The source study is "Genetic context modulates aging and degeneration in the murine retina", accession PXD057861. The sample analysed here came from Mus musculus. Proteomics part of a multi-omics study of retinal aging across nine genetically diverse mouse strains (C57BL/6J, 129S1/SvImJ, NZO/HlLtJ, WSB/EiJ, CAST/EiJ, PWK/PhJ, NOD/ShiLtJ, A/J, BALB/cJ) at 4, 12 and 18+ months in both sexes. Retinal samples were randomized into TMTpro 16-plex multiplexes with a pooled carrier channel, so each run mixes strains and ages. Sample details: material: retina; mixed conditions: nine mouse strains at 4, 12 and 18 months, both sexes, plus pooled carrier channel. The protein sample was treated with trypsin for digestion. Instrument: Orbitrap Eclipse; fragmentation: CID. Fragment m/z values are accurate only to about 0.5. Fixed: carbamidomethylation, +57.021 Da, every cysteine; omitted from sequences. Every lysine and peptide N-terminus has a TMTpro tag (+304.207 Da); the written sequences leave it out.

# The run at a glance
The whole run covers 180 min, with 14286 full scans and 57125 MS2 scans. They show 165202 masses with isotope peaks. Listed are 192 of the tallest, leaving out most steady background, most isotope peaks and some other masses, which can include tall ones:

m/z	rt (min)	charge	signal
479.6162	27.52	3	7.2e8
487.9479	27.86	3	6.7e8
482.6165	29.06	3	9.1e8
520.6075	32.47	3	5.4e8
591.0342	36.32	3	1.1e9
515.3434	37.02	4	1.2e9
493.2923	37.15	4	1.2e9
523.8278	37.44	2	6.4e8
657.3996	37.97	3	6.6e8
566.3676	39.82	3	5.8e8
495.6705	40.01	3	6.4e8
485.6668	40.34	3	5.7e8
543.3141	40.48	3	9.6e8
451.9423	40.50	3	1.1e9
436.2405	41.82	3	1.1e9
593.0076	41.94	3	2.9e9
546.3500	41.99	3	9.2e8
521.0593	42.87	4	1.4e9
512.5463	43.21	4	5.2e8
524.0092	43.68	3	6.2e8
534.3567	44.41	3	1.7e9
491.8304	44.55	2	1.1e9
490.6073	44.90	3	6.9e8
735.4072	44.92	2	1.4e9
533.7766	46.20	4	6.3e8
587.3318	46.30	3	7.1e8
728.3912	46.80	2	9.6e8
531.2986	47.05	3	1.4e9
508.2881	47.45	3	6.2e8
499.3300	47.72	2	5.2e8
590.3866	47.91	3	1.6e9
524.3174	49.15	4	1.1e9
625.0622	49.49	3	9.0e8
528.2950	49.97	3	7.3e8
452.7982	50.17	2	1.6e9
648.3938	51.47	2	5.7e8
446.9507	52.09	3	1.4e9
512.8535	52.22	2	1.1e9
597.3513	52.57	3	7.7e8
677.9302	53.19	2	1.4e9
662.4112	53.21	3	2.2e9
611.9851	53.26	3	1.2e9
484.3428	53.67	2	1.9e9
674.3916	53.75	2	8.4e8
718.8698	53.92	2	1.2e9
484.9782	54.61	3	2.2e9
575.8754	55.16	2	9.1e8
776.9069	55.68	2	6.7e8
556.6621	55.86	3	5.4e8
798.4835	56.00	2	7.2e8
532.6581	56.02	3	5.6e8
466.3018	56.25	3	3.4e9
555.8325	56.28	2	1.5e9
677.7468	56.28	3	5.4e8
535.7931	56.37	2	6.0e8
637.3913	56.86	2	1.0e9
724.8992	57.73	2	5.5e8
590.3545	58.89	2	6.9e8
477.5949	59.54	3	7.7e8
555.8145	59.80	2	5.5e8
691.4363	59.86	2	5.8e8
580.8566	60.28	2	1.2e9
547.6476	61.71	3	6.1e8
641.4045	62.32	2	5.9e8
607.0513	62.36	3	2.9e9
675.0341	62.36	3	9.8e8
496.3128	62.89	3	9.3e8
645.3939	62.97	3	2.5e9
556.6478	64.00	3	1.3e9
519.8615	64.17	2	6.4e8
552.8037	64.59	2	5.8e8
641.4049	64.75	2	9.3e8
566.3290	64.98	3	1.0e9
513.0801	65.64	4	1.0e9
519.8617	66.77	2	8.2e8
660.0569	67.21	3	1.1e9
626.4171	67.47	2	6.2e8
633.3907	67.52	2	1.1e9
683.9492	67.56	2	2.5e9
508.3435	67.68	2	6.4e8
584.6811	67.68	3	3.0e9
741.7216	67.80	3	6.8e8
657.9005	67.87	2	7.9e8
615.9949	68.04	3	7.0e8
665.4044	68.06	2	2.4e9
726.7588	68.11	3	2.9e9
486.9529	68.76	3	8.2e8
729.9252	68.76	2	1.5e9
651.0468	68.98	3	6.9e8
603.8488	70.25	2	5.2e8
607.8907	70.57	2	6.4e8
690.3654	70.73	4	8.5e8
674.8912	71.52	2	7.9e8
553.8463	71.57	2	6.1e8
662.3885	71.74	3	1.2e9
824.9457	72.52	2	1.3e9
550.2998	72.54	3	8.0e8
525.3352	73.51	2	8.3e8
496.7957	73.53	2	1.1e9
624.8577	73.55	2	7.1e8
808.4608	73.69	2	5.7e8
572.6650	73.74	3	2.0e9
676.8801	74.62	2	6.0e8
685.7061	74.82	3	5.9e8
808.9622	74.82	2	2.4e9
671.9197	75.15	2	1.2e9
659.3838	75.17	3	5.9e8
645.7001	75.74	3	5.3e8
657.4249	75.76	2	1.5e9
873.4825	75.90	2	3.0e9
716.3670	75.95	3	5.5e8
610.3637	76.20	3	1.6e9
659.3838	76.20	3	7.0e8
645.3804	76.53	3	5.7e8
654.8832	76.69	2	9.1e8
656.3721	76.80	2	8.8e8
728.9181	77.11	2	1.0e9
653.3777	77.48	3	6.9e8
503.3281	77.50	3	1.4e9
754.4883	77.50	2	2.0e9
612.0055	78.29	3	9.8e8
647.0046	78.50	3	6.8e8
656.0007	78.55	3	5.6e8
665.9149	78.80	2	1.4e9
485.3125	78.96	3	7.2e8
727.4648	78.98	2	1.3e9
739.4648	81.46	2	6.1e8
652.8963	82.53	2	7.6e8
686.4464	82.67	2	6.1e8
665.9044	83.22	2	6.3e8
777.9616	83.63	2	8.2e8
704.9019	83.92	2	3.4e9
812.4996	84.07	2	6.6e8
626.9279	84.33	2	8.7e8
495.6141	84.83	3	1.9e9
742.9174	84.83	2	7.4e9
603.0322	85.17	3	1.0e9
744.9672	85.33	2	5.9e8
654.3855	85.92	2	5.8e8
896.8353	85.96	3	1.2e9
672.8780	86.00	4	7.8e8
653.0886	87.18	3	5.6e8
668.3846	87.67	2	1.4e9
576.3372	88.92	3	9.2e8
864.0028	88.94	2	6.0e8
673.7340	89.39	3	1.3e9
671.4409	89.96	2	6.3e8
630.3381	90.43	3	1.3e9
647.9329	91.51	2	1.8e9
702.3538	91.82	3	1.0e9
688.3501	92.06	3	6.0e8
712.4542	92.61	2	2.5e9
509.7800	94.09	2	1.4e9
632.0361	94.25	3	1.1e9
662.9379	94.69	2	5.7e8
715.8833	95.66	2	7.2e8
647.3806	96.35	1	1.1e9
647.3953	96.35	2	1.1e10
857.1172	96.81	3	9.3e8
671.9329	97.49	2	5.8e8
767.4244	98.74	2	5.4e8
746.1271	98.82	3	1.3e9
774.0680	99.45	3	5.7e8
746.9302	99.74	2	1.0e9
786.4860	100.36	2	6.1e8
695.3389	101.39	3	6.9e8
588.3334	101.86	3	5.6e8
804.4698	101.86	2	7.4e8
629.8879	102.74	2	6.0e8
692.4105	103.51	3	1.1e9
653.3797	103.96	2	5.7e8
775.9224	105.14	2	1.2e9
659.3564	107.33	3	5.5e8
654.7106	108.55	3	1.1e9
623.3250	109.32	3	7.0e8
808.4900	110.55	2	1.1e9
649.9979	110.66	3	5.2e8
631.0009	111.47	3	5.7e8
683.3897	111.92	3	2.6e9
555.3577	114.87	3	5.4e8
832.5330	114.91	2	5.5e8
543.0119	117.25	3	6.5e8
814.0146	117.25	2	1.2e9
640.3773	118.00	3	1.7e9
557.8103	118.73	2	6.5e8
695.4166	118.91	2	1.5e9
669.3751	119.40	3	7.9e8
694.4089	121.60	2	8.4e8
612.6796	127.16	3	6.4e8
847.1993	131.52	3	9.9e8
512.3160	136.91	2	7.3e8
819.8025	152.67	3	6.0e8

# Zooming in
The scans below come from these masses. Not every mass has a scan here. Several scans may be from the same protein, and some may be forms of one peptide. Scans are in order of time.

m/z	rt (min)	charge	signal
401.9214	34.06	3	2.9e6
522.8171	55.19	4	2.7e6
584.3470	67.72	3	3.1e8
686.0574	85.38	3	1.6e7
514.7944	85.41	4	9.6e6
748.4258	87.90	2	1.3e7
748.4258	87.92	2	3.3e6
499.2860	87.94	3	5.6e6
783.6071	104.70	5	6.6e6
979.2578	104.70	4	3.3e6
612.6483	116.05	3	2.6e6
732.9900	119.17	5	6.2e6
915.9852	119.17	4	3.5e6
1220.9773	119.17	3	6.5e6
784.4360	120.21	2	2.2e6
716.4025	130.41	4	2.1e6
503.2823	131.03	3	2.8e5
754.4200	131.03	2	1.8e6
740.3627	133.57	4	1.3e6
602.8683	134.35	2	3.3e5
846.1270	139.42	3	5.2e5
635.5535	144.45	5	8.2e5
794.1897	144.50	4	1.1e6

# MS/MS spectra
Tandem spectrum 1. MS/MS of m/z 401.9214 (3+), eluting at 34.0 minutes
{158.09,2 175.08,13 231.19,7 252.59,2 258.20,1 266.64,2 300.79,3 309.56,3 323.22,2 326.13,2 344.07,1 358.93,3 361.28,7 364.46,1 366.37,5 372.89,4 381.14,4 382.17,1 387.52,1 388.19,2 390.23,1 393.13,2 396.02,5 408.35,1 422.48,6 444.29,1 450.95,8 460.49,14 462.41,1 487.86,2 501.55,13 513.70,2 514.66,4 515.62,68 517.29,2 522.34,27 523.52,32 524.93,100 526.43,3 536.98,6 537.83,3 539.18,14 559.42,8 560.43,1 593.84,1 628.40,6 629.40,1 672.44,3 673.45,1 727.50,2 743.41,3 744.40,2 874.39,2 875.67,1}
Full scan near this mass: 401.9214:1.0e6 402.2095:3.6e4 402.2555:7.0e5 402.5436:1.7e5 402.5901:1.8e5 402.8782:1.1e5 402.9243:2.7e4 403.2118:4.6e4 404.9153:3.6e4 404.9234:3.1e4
Putative IDs:
1) RAIVVGER (firm)
Fragment ions: y1 (175.08); y3 (361.28); y4 (460.49); y5 (559.42); y6 (672.44); y7 (743.41); b5(2+) (422.48); b6(2+) (450.95); b7(2+) (515.62); y1-NH3 (158.09); b3-NH3 (628.40); y5+i (560.43); b3-NH3+i (629.40); y6+i (673.45)

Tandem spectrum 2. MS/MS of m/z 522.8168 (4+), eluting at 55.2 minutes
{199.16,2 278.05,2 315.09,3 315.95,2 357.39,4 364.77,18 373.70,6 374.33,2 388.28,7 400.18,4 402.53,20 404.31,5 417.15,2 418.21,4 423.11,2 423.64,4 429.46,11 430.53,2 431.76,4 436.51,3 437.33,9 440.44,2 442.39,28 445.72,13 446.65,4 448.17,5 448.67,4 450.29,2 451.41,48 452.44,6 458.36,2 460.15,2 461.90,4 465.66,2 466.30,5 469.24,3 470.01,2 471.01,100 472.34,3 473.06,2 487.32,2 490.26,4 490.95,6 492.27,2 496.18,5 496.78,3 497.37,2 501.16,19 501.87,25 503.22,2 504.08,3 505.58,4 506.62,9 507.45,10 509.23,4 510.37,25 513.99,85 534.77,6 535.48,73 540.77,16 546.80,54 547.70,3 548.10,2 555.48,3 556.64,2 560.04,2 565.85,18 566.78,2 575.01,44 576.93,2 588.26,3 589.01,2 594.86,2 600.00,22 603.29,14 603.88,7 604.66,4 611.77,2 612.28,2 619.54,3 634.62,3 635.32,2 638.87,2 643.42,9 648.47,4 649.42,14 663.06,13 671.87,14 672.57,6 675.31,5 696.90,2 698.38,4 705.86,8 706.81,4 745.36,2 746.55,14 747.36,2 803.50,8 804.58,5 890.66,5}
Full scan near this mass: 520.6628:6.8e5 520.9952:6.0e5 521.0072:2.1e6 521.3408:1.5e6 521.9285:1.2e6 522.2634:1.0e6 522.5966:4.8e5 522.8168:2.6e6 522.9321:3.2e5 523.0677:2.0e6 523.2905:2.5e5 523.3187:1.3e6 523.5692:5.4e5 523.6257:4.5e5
Putative IDs:
1) VLGTAGSEEGKK (firm)
Fragment ions: y1 (451.41); y3(2+) (471.01); y4(2+) (535.48); y5(2+) (600.00); y6(2+) (643.42); y6(3+) (429.46); y7(2+) (671.87); b1 (404.31); b4 (675.31); b5 (746.55); b6 (803.50); b6(2+) (402.53); b7 (890.66); b7(2+) (445.72); b8(2+) (510.37); b9(2+) (575.01); b10(2+) (603.29); y7-H2O(2+) (663.06); b9-H2O(2+) (565.85); y2(2+) or y7-H2O(3+) (442.39); y1+i (452.44); b5+i (747.36); b6+i (804.58)

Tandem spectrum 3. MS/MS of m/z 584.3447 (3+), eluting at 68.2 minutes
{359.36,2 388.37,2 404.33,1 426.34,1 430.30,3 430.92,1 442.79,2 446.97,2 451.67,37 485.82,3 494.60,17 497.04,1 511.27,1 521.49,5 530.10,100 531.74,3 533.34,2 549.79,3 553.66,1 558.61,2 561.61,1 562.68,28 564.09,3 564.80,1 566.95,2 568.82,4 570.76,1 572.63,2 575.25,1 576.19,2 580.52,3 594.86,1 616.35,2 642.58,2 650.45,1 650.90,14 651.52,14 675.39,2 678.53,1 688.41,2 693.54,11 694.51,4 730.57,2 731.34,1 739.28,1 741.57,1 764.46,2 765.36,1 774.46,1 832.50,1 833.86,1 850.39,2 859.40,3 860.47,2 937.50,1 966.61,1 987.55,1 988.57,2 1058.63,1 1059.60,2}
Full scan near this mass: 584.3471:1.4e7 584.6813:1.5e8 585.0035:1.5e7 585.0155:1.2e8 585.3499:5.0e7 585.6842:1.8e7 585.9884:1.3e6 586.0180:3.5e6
Putative IDs:
1) VGTPAEQALEK (firm)
Fragment ions: y1 (451.67); y2 (580.52); y3 (693.54); b3 (562.68); b6(2+) (430.30); b7(2+) (494.60); b8(2+) (530.10); b10(2+) (650.90); y3+i (694.51)

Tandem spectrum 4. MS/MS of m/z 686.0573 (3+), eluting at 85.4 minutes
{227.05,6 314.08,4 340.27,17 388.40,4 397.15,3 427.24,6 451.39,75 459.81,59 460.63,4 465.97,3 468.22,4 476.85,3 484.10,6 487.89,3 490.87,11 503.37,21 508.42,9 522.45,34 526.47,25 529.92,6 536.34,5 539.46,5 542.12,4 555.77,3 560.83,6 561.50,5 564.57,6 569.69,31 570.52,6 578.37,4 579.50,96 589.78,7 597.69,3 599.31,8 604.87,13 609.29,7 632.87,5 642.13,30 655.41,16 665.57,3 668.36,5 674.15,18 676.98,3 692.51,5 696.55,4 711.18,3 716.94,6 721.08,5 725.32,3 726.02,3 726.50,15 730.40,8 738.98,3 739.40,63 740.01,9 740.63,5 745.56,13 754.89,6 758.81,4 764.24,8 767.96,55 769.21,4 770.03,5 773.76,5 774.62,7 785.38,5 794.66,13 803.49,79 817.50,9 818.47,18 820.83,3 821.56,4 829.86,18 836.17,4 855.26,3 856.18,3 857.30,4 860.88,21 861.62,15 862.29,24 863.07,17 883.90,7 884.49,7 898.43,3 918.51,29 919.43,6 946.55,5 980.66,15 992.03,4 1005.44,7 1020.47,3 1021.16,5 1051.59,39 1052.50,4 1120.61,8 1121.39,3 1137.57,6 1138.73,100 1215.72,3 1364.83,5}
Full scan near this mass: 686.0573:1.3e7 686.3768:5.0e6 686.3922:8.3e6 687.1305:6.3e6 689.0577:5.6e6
Putative IDs:
1) LVADNYASPELGAK (firm)
Fragment ions: y1 (451.39); y2 (522.45); y3 (579.50); y4 (692.51); y5 (821.56); y6 (918.51); y6(2+) (459.81); y7(2+) (503.37); b5 (817.50); b6 (980.66); b6(2+) (490.87); b7 (1051.59); b7(2+) (526.47); b8 (1138.73); b8(2+) (569.69); b10 (1364.83); b11(2+) (739.40); b12(2+) (767.96); b13(2+) (803.49); b10-H2O(2+) (674.15); b11-H2O(2+) (730.40); b13-H2O(2+) (794.66); y6+i (919.43); b7+i (1052.50)

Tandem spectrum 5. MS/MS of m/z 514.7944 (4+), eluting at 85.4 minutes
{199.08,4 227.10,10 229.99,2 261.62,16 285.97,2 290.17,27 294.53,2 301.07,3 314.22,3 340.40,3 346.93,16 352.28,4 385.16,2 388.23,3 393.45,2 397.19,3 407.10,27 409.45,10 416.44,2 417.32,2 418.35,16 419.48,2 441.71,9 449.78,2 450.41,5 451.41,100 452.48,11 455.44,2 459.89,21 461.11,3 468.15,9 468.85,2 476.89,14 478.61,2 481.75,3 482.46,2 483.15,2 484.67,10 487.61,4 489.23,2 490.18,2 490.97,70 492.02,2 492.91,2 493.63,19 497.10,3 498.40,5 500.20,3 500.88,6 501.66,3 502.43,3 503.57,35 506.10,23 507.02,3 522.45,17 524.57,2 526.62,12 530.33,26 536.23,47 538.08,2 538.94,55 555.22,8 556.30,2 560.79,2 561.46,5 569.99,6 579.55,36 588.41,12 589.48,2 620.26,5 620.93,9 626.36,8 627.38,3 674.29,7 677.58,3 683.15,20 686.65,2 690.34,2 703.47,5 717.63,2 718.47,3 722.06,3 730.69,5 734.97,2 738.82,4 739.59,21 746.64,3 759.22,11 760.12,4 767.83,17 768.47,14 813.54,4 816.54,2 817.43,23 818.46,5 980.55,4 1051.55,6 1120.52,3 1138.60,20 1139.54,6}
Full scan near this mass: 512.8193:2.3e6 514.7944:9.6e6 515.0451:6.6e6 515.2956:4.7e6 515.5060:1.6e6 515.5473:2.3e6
Same neutral mass as scan 4, at another charge and at about the same time. The peaks in common include scan 4's b8(2+), b11(2+), b12(2+), y1, y2, y3, y6(2+) and y7(2+).
Putative IDs:
1) LVADNYASPELGAK (firm)
Fragment ions: y1 (451.41); y2 (522.45); y3 (579.55); y3(2+) (290.17); y4(2+) (346.93); y6(2+) (459.89); y7(2+) (503.57); y8(2+) (538.94); y10(2+) (677.58); b1 (418.35); b3 (588.41); b4 (703.47); b5 (817.43); b5(2+) (409.45); b6 (980.55); b6(2+) (490.97); b7 (1051.55); b7(2+) (526.62); b8 (1138.60); b8(2+) (569.99); b10(2+) (683.15); b11(2+) (739.59); b12(2+) (767.83); b12-H2O(2+) (759.22); b1+i (419.48); y1+i (452.48); b3+i (589.48); b5+i (818.46); b8+i (1139.54)

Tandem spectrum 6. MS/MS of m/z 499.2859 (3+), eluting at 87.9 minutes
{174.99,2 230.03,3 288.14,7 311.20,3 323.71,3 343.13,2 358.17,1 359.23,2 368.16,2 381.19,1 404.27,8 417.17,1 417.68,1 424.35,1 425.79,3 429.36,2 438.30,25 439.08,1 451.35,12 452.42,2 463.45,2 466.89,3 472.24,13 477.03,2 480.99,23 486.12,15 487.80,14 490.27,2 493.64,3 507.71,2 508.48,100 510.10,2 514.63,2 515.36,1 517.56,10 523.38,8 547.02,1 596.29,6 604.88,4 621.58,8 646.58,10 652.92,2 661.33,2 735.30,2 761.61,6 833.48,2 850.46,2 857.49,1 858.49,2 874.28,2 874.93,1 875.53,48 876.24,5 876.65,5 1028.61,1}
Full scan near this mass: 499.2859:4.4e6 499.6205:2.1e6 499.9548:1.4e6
Putative IDs:
1) VLEDNIGYLR (firm)
Fragment ions: y3 (451.35); y4 (508.48); y5 (621.58); y5(2+) (311.20); y7(2+) (425.79); b1 (404.27); b2 (517.56); b3 (646.58); b4 (761.61); b5 (875.53); b5(2+) (438.30); b7(2+) (523.38); b5-H2O(2+) (429.36); b6-H2O(2+) (486.12); precursor-H2O(3+) (493.64); y3+i (452.42)

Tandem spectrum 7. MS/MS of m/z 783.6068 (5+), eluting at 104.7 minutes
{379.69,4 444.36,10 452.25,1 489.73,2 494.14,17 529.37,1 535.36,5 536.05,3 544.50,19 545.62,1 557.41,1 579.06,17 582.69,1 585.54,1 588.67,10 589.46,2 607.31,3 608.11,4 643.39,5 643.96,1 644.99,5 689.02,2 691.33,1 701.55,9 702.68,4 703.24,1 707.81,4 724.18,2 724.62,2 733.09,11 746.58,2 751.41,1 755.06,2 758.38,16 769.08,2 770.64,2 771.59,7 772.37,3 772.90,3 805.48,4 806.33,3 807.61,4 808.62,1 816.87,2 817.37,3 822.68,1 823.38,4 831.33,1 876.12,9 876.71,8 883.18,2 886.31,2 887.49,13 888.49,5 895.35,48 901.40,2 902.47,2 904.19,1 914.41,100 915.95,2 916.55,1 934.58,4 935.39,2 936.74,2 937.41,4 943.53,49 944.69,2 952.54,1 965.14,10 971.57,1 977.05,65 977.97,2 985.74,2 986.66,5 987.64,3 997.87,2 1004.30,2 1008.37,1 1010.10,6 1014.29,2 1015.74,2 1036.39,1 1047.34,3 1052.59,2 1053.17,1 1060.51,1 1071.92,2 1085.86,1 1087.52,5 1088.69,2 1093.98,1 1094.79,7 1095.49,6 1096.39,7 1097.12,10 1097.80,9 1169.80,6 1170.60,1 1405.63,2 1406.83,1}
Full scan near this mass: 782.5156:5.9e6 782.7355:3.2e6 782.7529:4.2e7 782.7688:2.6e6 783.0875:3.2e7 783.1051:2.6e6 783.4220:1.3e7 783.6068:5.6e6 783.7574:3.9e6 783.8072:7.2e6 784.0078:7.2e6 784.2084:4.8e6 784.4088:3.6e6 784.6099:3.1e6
Putative IDs:
1) ALVIGEVTSGGCQPPQTYHVDDTHLYITIPTAR (firm)
Fragment ions: y4 (444.36); y7 (771.59); y8 (934.58); y11(2+) (643.39); y15(2+) (876.71); y20(2+) (1169.80); y23(3+) (895.35); y24(3+) (914.41); y25(3+) (943.53); y26(3+) (977.05); b3 (588.67); b4 (701.55); b6 (887.49); b7 (986.66); b7(2+) (494.14); b8(2+) (544.50); y13(2+) or b5 (758.38); b4+i (702.68); b6+i (888.49); y8+i (935.39); b7+i (987.64)

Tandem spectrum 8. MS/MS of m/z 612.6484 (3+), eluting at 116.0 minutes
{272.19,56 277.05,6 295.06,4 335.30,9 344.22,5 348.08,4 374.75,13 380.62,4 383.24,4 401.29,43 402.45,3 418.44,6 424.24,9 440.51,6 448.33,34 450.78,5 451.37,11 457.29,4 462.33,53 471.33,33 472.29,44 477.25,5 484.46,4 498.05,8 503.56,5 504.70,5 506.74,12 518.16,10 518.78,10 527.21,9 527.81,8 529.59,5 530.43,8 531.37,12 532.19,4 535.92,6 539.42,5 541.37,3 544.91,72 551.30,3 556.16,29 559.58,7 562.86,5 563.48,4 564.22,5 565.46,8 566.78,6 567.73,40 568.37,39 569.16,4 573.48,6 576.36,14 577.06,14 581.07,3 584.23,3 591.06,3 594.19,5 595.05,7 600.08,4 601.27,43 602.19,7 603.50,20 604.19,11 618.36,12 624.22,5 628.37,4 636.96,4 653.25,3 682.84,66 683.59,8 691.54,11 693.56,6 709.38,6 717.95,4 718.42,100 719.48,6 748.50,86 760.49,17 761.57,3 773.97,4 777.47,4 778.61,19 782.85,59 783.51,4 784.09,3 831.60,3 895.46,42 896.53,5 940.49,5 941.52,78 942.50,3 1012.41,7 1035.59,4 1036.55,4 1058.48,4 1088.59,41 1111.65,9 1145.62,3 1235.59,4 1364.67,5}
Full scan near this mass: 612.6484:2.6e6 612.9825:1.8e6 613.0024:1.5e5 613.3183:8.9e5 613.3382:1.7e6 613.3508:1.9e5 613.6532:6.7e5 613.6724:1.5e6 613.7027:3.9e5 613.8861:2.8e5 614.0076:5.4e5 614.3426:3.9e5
Putative IDs:
1) LLCSYFFEAEPR (firm)
Fragment ions: y2 (272.19); y3 (401.29); y4 (472.29); y5 (601.27); y6 (748.50); y6(2+) (374.75); y7 (895.46); y7(2+) (448.33); y8 (1058.48); y9 (1145.62); y9(2+) (573.48); b1 (418.44); b2 (531.37); b3 (691.54); b4 (778.61); b5 (941.52); b5(2+) (471.33); b6 (1088.59); b6(2+) (544.91); b7 (1235.59); b7(2+) (618.36); b8 (1364.67); b8(2+) (682.84); b9(2+) (718.42); b10(2+) (782.85); y3-H2O (383.24); b4-H2O (760.49); y3+i (402.45); b2+i (532.19); y5+i (602.19); b4-H2O+i (761.57); y7+i (896.53); b5+i (942.50)

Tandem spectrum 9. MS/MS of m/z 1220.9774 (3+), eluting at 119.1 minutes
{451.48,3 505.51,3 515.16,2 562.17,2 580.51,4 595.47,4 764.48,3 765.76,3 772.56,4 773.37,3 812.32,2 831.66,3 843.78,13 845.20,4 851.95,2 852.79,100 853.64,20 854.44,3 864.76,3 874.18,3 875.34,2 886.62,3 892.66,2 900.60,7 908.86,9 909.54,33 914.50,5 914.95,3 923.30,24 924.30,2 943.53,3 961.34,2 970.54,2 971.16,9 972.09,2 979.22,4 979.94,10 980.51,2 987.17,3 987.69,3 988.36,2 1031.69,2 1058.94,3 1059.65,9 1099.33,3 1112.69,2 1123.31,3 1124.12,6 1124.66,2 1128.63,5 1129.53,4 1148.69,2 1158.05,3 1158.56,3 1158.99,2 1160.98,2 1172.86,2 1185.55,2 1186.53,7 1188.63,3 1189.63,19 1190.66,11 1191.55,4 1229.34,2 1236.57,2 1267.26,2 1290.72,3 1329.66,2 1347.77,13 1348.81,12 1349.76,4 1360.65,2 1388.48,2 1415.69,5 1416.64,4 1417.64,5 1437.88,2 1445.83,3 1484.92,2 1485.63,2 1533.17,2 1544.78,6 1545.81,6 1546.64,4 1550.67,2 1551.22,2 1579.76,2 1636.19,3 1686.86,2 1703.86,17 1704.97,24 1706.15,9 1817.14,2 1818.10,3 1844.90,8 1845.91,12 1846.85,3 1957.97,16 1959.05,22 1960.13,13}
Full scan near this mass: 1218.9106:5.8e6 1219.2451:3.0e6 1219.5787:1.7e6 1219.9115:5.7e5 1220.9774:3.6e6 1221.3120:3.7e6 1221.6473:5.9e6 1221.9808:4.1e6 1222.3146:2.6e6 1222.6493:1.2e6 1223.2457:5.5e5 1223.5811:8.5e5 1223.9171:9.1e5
Putative IDs:
1) SLGPLGGGGQTWEGSGVLPCVGTPAEQALEK (firm)
Fragment ions: y4 (764.48); y8 (1189.63); y8(2+) (595.47); y9 (1290.72); y10 (1347.77); y13 (1703.86); y13(2+) (852.79); y14(2+) (908.86); y16(2+) (987.17); y18(2+) (1058.94); b5 (772.56); b7 (886.62); b8 (943.53); b10 (1128.63); b12 (1415.69); b13 (1544.78); b17 (1844.90); b17(2+) (923.30); b18 (1957.97); b18(2+) (979.94); b23(2+) (1236.57); y10-H2O (1329.66); b5+i (773.37); b10+i (1129.53); y8+i (1190.66); y10+i (1348.81); b13+i (1545.81); b18+i (1959.05)

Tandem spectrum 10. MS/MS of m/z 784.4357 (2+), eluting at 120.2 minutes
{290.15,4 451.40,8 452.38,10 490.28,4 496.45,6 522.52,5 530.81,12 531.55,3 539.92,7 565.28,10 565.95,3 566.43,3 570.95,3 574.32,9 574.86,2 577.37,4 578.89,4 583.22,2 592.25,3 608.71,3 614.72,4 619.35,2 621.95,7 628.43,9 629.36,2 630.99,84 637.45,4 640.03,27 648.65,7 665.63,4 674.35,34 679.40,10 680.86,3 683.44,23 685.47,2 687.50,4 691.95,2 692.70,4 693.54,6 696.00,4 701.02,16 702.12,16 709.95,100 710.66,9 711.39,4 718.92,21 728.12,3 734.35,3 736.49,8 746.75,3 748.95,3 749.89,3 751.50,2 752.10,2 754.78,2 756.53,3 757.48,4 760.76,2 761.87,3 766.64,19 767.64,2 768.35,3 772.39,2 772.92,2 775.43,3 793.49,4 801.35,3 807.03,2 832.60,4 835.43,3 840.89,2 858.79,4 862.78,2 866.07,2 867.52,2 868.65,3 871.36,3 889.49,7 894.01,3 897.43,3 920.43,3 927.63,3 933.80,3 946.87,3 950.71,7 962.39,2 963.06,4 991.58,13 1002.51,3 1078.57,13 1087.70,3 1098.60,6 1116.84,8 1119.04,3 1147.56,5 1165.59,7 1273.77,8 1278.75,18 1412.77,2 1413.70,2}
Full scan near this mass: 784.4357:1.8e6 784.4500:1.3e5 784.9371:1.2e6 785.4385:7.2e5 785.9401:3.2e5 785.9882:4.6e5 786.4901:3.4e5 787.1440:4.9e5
Putative IDs:
1) FNLGGPTSSISAL (firm)
Fragment ions: y3 (290.15); y5 (490.28); y6 (577.37); y9 (832.60); y10 (889.49); y11 (1002.51); y12 (1116.84); b1 (452.38); b3 (679.40); b4 (736.49); b5 (793.49); b7 (991.58); b8 (1078.57); b9 (1165.59); b10 (1278.75); y8-H2O (757.48); y12-H2O (1098.60); b9-H2O (1147.56)

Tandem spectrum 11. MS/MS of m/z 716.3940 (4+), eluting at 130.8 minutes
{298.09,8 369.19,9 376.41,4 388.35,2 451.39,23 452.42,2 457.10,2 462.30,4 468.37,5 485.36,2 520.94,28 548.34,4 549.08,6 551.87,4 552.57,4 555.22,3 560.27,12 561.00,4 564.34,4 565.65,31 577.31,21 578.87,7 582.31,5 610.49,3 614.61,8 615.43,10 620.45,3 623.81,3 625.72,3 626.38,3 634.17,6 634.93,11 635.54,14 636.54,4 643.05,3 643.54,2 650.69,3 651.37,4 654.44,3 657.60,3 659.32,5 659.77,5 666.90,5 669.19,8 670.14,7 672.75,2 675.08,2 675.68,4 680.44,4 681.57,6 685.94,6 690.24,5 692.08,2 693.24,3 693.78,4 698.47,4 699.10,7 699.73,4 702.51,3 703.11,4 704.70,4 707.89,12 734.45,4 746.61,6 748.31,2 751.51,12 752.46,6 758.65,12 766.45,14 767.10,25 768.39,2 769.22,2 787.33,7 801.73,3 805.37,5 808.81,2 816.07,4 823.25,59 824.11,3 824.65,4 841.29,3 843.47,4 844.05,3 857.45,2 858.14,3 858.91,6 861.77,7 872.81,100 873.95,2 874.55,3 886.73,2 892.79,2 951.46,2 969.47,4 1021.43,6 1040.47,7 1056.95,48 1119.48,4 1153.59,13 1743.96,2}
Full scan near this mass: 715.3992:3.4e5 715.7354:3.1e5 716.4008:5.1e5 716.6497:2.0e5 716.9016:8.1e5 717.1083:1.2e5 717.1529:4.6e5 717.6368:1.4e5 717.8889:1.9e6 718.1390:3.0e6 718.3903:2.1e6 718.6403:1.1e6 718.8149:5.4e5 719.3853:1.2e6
Putative IDs:
1) EHLIDELDYVLVPAEAWNK (firm)
Fragment ions: y1 (451.39); y2 (565.65); y3 (751.51); y5 (951.46); y7(2+) (560.27); b8(2+) (635.54); b10(2+) (766.45); b11(2+) (823.25); b12 (1743.96); b12(2+) (872.81); b16(2+) (1056.95); b9-H2O(2+) (707.89); y1+i (452.42); y3+i (752.46)

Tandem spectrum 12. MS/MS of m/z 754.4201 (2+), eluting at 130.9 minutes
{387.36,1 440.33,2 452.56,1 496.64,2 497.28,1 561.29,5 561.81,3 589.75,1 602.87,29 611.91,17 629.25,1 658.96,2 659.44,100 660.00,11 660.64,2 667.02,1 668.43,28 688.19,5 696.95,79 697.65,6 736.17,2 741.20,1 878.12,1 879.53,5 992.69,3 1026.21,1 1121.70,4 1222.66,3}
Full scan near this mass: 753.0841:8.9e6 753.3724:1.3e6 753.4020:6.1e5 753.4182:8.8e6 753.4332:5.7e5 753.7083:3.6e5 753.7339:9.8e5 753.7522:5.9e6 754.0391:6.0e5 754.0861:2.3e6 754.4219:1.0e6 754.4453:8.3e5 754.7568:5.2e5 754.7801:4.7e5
Putative IDs:
1) FADAAVLETLGP (good)
Fragment ions: y4 (387.36); b6 (879.53); b7 (992.69); b8 (1121.70); b9 (1222.66)

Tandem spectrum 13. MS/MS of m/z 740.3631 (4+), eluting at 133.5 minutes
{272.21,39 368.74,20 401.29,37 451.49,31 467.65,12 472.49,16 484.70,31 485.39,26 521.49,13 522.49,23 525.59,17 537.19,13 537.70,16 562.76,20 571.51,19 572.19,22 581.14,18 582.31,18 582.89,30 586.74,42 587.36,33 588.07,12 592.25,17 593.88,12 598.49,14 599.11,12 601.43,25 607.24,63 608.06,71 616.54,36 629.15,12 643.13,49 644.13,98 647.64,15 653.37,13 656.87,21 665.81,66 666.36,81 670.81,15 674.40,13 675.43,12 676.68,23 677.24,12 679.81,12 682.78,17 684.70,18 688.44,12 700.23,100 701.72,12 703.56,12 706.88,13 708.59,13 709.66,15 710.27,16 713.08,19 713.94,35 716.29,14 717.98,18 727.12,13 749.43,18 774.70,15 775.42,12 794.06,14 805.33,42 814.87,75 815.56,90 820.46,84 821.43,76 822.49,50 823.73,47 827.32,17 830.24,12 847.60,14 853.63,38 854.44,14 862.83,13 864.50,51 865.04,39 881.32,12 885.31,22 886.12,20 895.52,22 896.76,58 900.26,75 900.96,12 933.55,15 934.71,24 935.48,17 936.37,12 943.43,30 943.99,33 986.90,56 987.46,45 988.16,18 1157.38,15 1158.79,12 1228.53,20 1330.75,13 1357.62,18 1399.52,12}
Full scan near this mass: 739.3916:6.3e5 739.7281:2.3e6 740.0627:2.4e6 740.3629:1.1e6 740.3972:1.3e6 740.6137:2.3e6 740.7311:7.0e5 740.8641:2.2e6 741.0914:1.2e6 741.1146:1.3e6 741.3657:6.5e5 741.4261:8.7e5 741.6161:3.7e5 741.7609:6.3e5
Against scan 8, this peptide measures about 1122.50 Da heavier. Recurring here: that scan's y2, y3, y4, y5 and y7.
Putative IDs:
1) YNPGSYSSAVPLLCSYFFEAEPR (firm)
Fragment ions: y2 (272.21); y3 (401.29); y4 (472.49); y5 (601.43); y7 (895.52); y11(2+) (710.27); y13(2+) (814.87); y14(2+) (864.50); y15(2+) (900.26); y17(2+) (987.46); b10 (1330.75)

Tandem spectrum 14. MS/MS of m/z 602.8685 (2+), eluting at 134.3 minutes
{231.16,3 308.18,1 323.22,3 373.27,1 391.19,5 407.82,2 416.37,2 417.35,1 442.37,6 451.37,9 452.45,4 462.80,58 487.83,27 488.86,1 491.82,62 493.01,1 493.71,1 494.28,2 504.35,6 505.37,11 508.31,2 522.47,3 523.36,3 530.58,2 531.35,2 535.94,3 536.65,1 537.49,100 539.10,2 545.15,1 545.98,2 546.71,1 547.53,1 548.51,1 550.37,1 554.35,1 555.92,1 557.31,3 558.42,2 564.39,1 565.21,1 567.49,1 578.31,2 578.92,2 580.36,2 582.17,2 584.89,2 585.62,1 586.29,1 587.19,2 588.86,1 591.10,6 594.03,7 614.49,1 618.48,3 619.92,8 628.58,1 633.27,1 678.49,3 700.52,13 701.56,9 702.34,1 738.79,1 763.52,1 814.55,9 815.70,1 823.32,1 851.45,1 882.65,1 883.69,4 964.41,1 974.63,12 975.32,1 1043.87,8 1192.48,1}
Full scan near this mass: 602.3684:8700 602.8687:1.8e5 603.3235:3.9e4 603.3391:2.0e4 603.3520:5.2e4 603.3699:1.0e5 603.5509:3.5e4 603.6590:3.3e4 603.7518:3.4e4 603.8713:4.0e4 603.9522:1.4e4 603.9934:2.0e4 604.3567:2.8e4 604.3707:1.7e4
Putative IDs:
1) VTVPLMGAI (speculative)
Fragment ions: y4 (391.19); y5 (504.35); y7 (700.52); b2 (505.37); b5 (814.55); a7 (974.63); precursor-H2O(2+) (594.03); b5+i (815.70)

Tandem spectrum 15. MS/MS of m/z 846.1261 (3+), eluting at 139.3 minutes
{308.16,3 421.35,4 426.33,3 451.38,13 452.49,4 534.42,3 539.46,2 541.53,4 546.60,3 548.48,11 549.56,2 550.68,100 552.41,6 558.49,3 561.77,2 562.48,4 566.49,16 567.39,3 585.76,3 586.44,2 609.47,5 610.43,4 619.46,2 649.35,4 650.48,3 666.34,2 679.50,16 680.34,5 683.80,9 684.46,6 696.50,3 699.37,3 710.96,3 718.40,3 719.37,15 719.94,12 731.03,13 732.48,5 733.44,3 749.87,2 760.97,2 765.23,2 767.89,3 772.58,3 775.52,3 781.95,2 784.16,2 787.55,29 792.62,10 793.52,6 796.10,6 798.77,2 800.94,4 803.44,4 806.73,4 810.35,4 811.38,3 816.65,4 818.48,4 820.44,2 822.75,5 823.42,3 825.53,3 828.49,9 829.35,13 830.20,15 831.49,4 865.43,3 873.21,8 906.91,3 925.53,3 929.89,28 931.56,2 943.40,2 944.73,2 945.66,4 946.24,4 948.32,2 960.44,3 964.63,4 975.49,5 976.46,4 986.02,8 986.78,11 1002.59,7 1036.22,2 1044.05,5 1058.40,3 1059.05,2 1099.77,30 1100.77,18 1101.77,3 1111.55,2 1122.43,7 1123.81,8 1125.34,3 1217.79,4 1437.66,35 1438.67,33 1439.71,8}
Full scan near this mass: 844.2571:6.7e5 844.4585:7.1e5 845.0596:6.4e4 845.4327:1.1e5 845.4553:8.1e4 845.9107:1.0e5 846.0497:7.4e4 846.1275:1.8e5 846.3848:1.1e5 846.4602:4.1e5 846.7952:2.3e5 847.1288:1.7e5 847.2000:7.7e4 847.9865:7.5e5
Putative IDs:
1) LCSYFFDEAPPILLDK (firm)
Fragment ions: y1 (451.38); y2 (566.49); y3 (679.50); y4 (792.62); y7 (1099.77); y7(2+) (550.68); b4 (828.49); b5 (975.49); b8(2+) (683.80); b9 (1437.66); b9(2+) (719.37); b13(2+) (929.89); y2-H2O (548.48); y4-NH3 (775.52); y1+i (452.49); y2-H2O+i (549.56); y2+i (567.39); y3+i (680.34); y4+i (793.52); b5+i (976.46); y7+i (1100.77); b9+i (1438.67)

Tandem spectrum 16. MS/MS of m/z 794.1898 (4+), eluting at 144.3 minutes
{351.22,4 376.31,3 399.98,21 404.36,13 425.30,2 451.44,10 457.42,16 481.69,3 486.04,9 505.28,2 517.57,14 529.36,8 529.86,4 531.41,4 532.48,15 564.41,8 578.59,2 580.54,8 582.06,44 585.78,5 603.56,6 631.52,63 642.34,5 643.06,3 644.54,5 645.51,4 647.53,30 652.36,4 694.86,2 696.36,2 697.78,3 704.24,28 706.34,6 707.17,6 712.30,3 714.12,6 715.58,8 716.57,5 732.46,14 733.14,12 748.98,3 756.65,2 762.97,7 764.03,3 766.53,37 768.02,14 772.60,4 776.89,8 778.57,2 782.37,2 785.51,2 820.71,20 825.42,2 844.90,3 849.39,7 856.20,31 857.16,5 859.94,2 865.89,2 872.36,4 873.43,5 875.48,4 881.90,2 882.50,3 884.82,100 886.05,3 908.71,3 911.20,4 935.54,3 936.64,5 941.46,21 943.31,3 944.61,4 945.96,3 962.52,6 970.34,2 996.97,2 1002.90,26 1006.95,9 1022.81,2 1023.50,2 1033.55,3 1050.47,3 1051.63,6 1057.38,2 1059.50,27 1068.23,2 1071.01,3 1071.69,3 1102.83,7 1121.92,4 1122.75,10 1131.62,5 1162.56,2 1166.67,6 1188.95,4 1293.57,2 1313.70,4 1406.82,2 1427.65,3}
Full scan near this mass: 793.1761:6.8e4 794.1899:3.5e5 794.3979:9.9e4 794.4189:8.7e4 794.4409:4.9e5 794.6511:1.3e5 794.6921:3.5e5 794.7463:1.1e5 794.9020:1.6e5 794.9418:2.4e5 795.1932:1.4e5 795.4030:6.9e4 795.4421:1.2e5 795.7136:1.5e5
Putative IDs:
1) VTSEGALAEMLGADLQILSGDPHLK (firm)
Fragment ions: y1 (451.44); y2 (564.41); y4(2+) (399.98); y5(2+) (457.42); y6(2+) (486.04); y7(2+) (529.36); y12(2+) (820.71); y13(2+) (856.20); y14(2+) (884.82); y15(2+) (941.46); y16(2+) (1006.95); b1 (404.36); b2 (505.28); b5 (778.57); b6 (849.39); b7 (962.52); b8 (1033.55); b8(2+) (517.57); b9 (1162.56); b9(2+) (582.06); b10 (1293.57); b10(2+) (647.53); b11 (1406.82); b12(2+) (732.46); b13(2+) (768.02); b17(2+) (1002.90); b18(2+) (1059.50); a1 (376.31)

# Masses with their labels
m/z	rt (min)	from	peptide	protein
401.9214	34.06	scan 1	RAIVVGER	Rbp3
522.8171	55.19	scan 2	VLGTAGSEEGKK	Cryz
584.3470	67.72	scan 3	VGTPAEQALEK	Rbp3
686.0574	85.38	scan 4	LVADNYASPELGAK	Rbp3
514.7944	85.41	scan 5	LVADNYASPELGAK	Rbp3
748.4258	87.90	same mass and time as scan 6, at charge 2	VLEDNIGYLR	Rbp3
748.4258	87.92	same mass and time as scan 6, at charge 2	VLEDNIGYLR	Rbp3
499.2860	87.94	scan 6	VLEDNIGYLR	Rbp3
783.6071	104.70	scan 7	ALVIGEVTSGGCQPPQTYHVDDTHLYITIPTAR	Rbp3
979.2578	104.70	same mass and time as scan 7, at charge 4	ALVIGEVTSGGCQPPQTYHVDDTHLYITIPTAR	Rbp3
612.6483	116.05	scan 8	LLCSYFFEAEPR	Rbp3
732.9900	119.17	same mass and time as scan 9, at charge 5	SLGPLGGGGQTWEGSGVLPCVGTPAEQALEK	Rbp3
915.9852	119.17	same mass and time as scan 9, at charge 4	SLGPLGGGGQTWEGSGVLPCVGTPAEQALEK	Rbp3
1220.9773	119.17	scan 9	SLGPLGGGGQTWEGSGVLPCVGTPAEQALEK	Rbp3
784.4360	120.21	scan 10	FNLGGPTSSISAL	Rbp3
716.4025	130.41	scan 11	EHLIDELDYVLVPAEAWNK	Usp4
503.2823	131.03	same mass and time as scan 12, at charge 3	FADAAVLETLGP	Rbp3
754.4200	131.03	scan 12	FADAAVLETLGP	Rbp3
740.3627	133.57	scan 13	YNPGSYSSAVPLLCSYFFEAEPR	Rbp3
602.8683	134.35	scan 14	VTVPLMGAI (only a guess)	Usp4, if the peptide is right
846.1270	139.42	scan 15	LCSYFFDEAPPILLDK	Rbp3
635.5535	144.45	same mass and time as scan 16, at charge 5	VTSEGALAEMLGADLQILSGDPHLK	Rbp3
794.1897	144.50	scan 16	VTSEGALAEMLGADLQILSGDPHLK	Rbp3

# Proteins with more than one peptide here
- Scans 1, 3, 4, 5, 6, 7, 8, 9, 10, 12, 13, 15 and 16: 12 peptides of Retinol-binding protein 3 (Rbp3, P49194). These scans cover residues 251-258, 285-315, 445-456, 782-804, 945-958, 973-997, 1035-1044, 1081-1108 and 1162-1194 of its 1234 residues.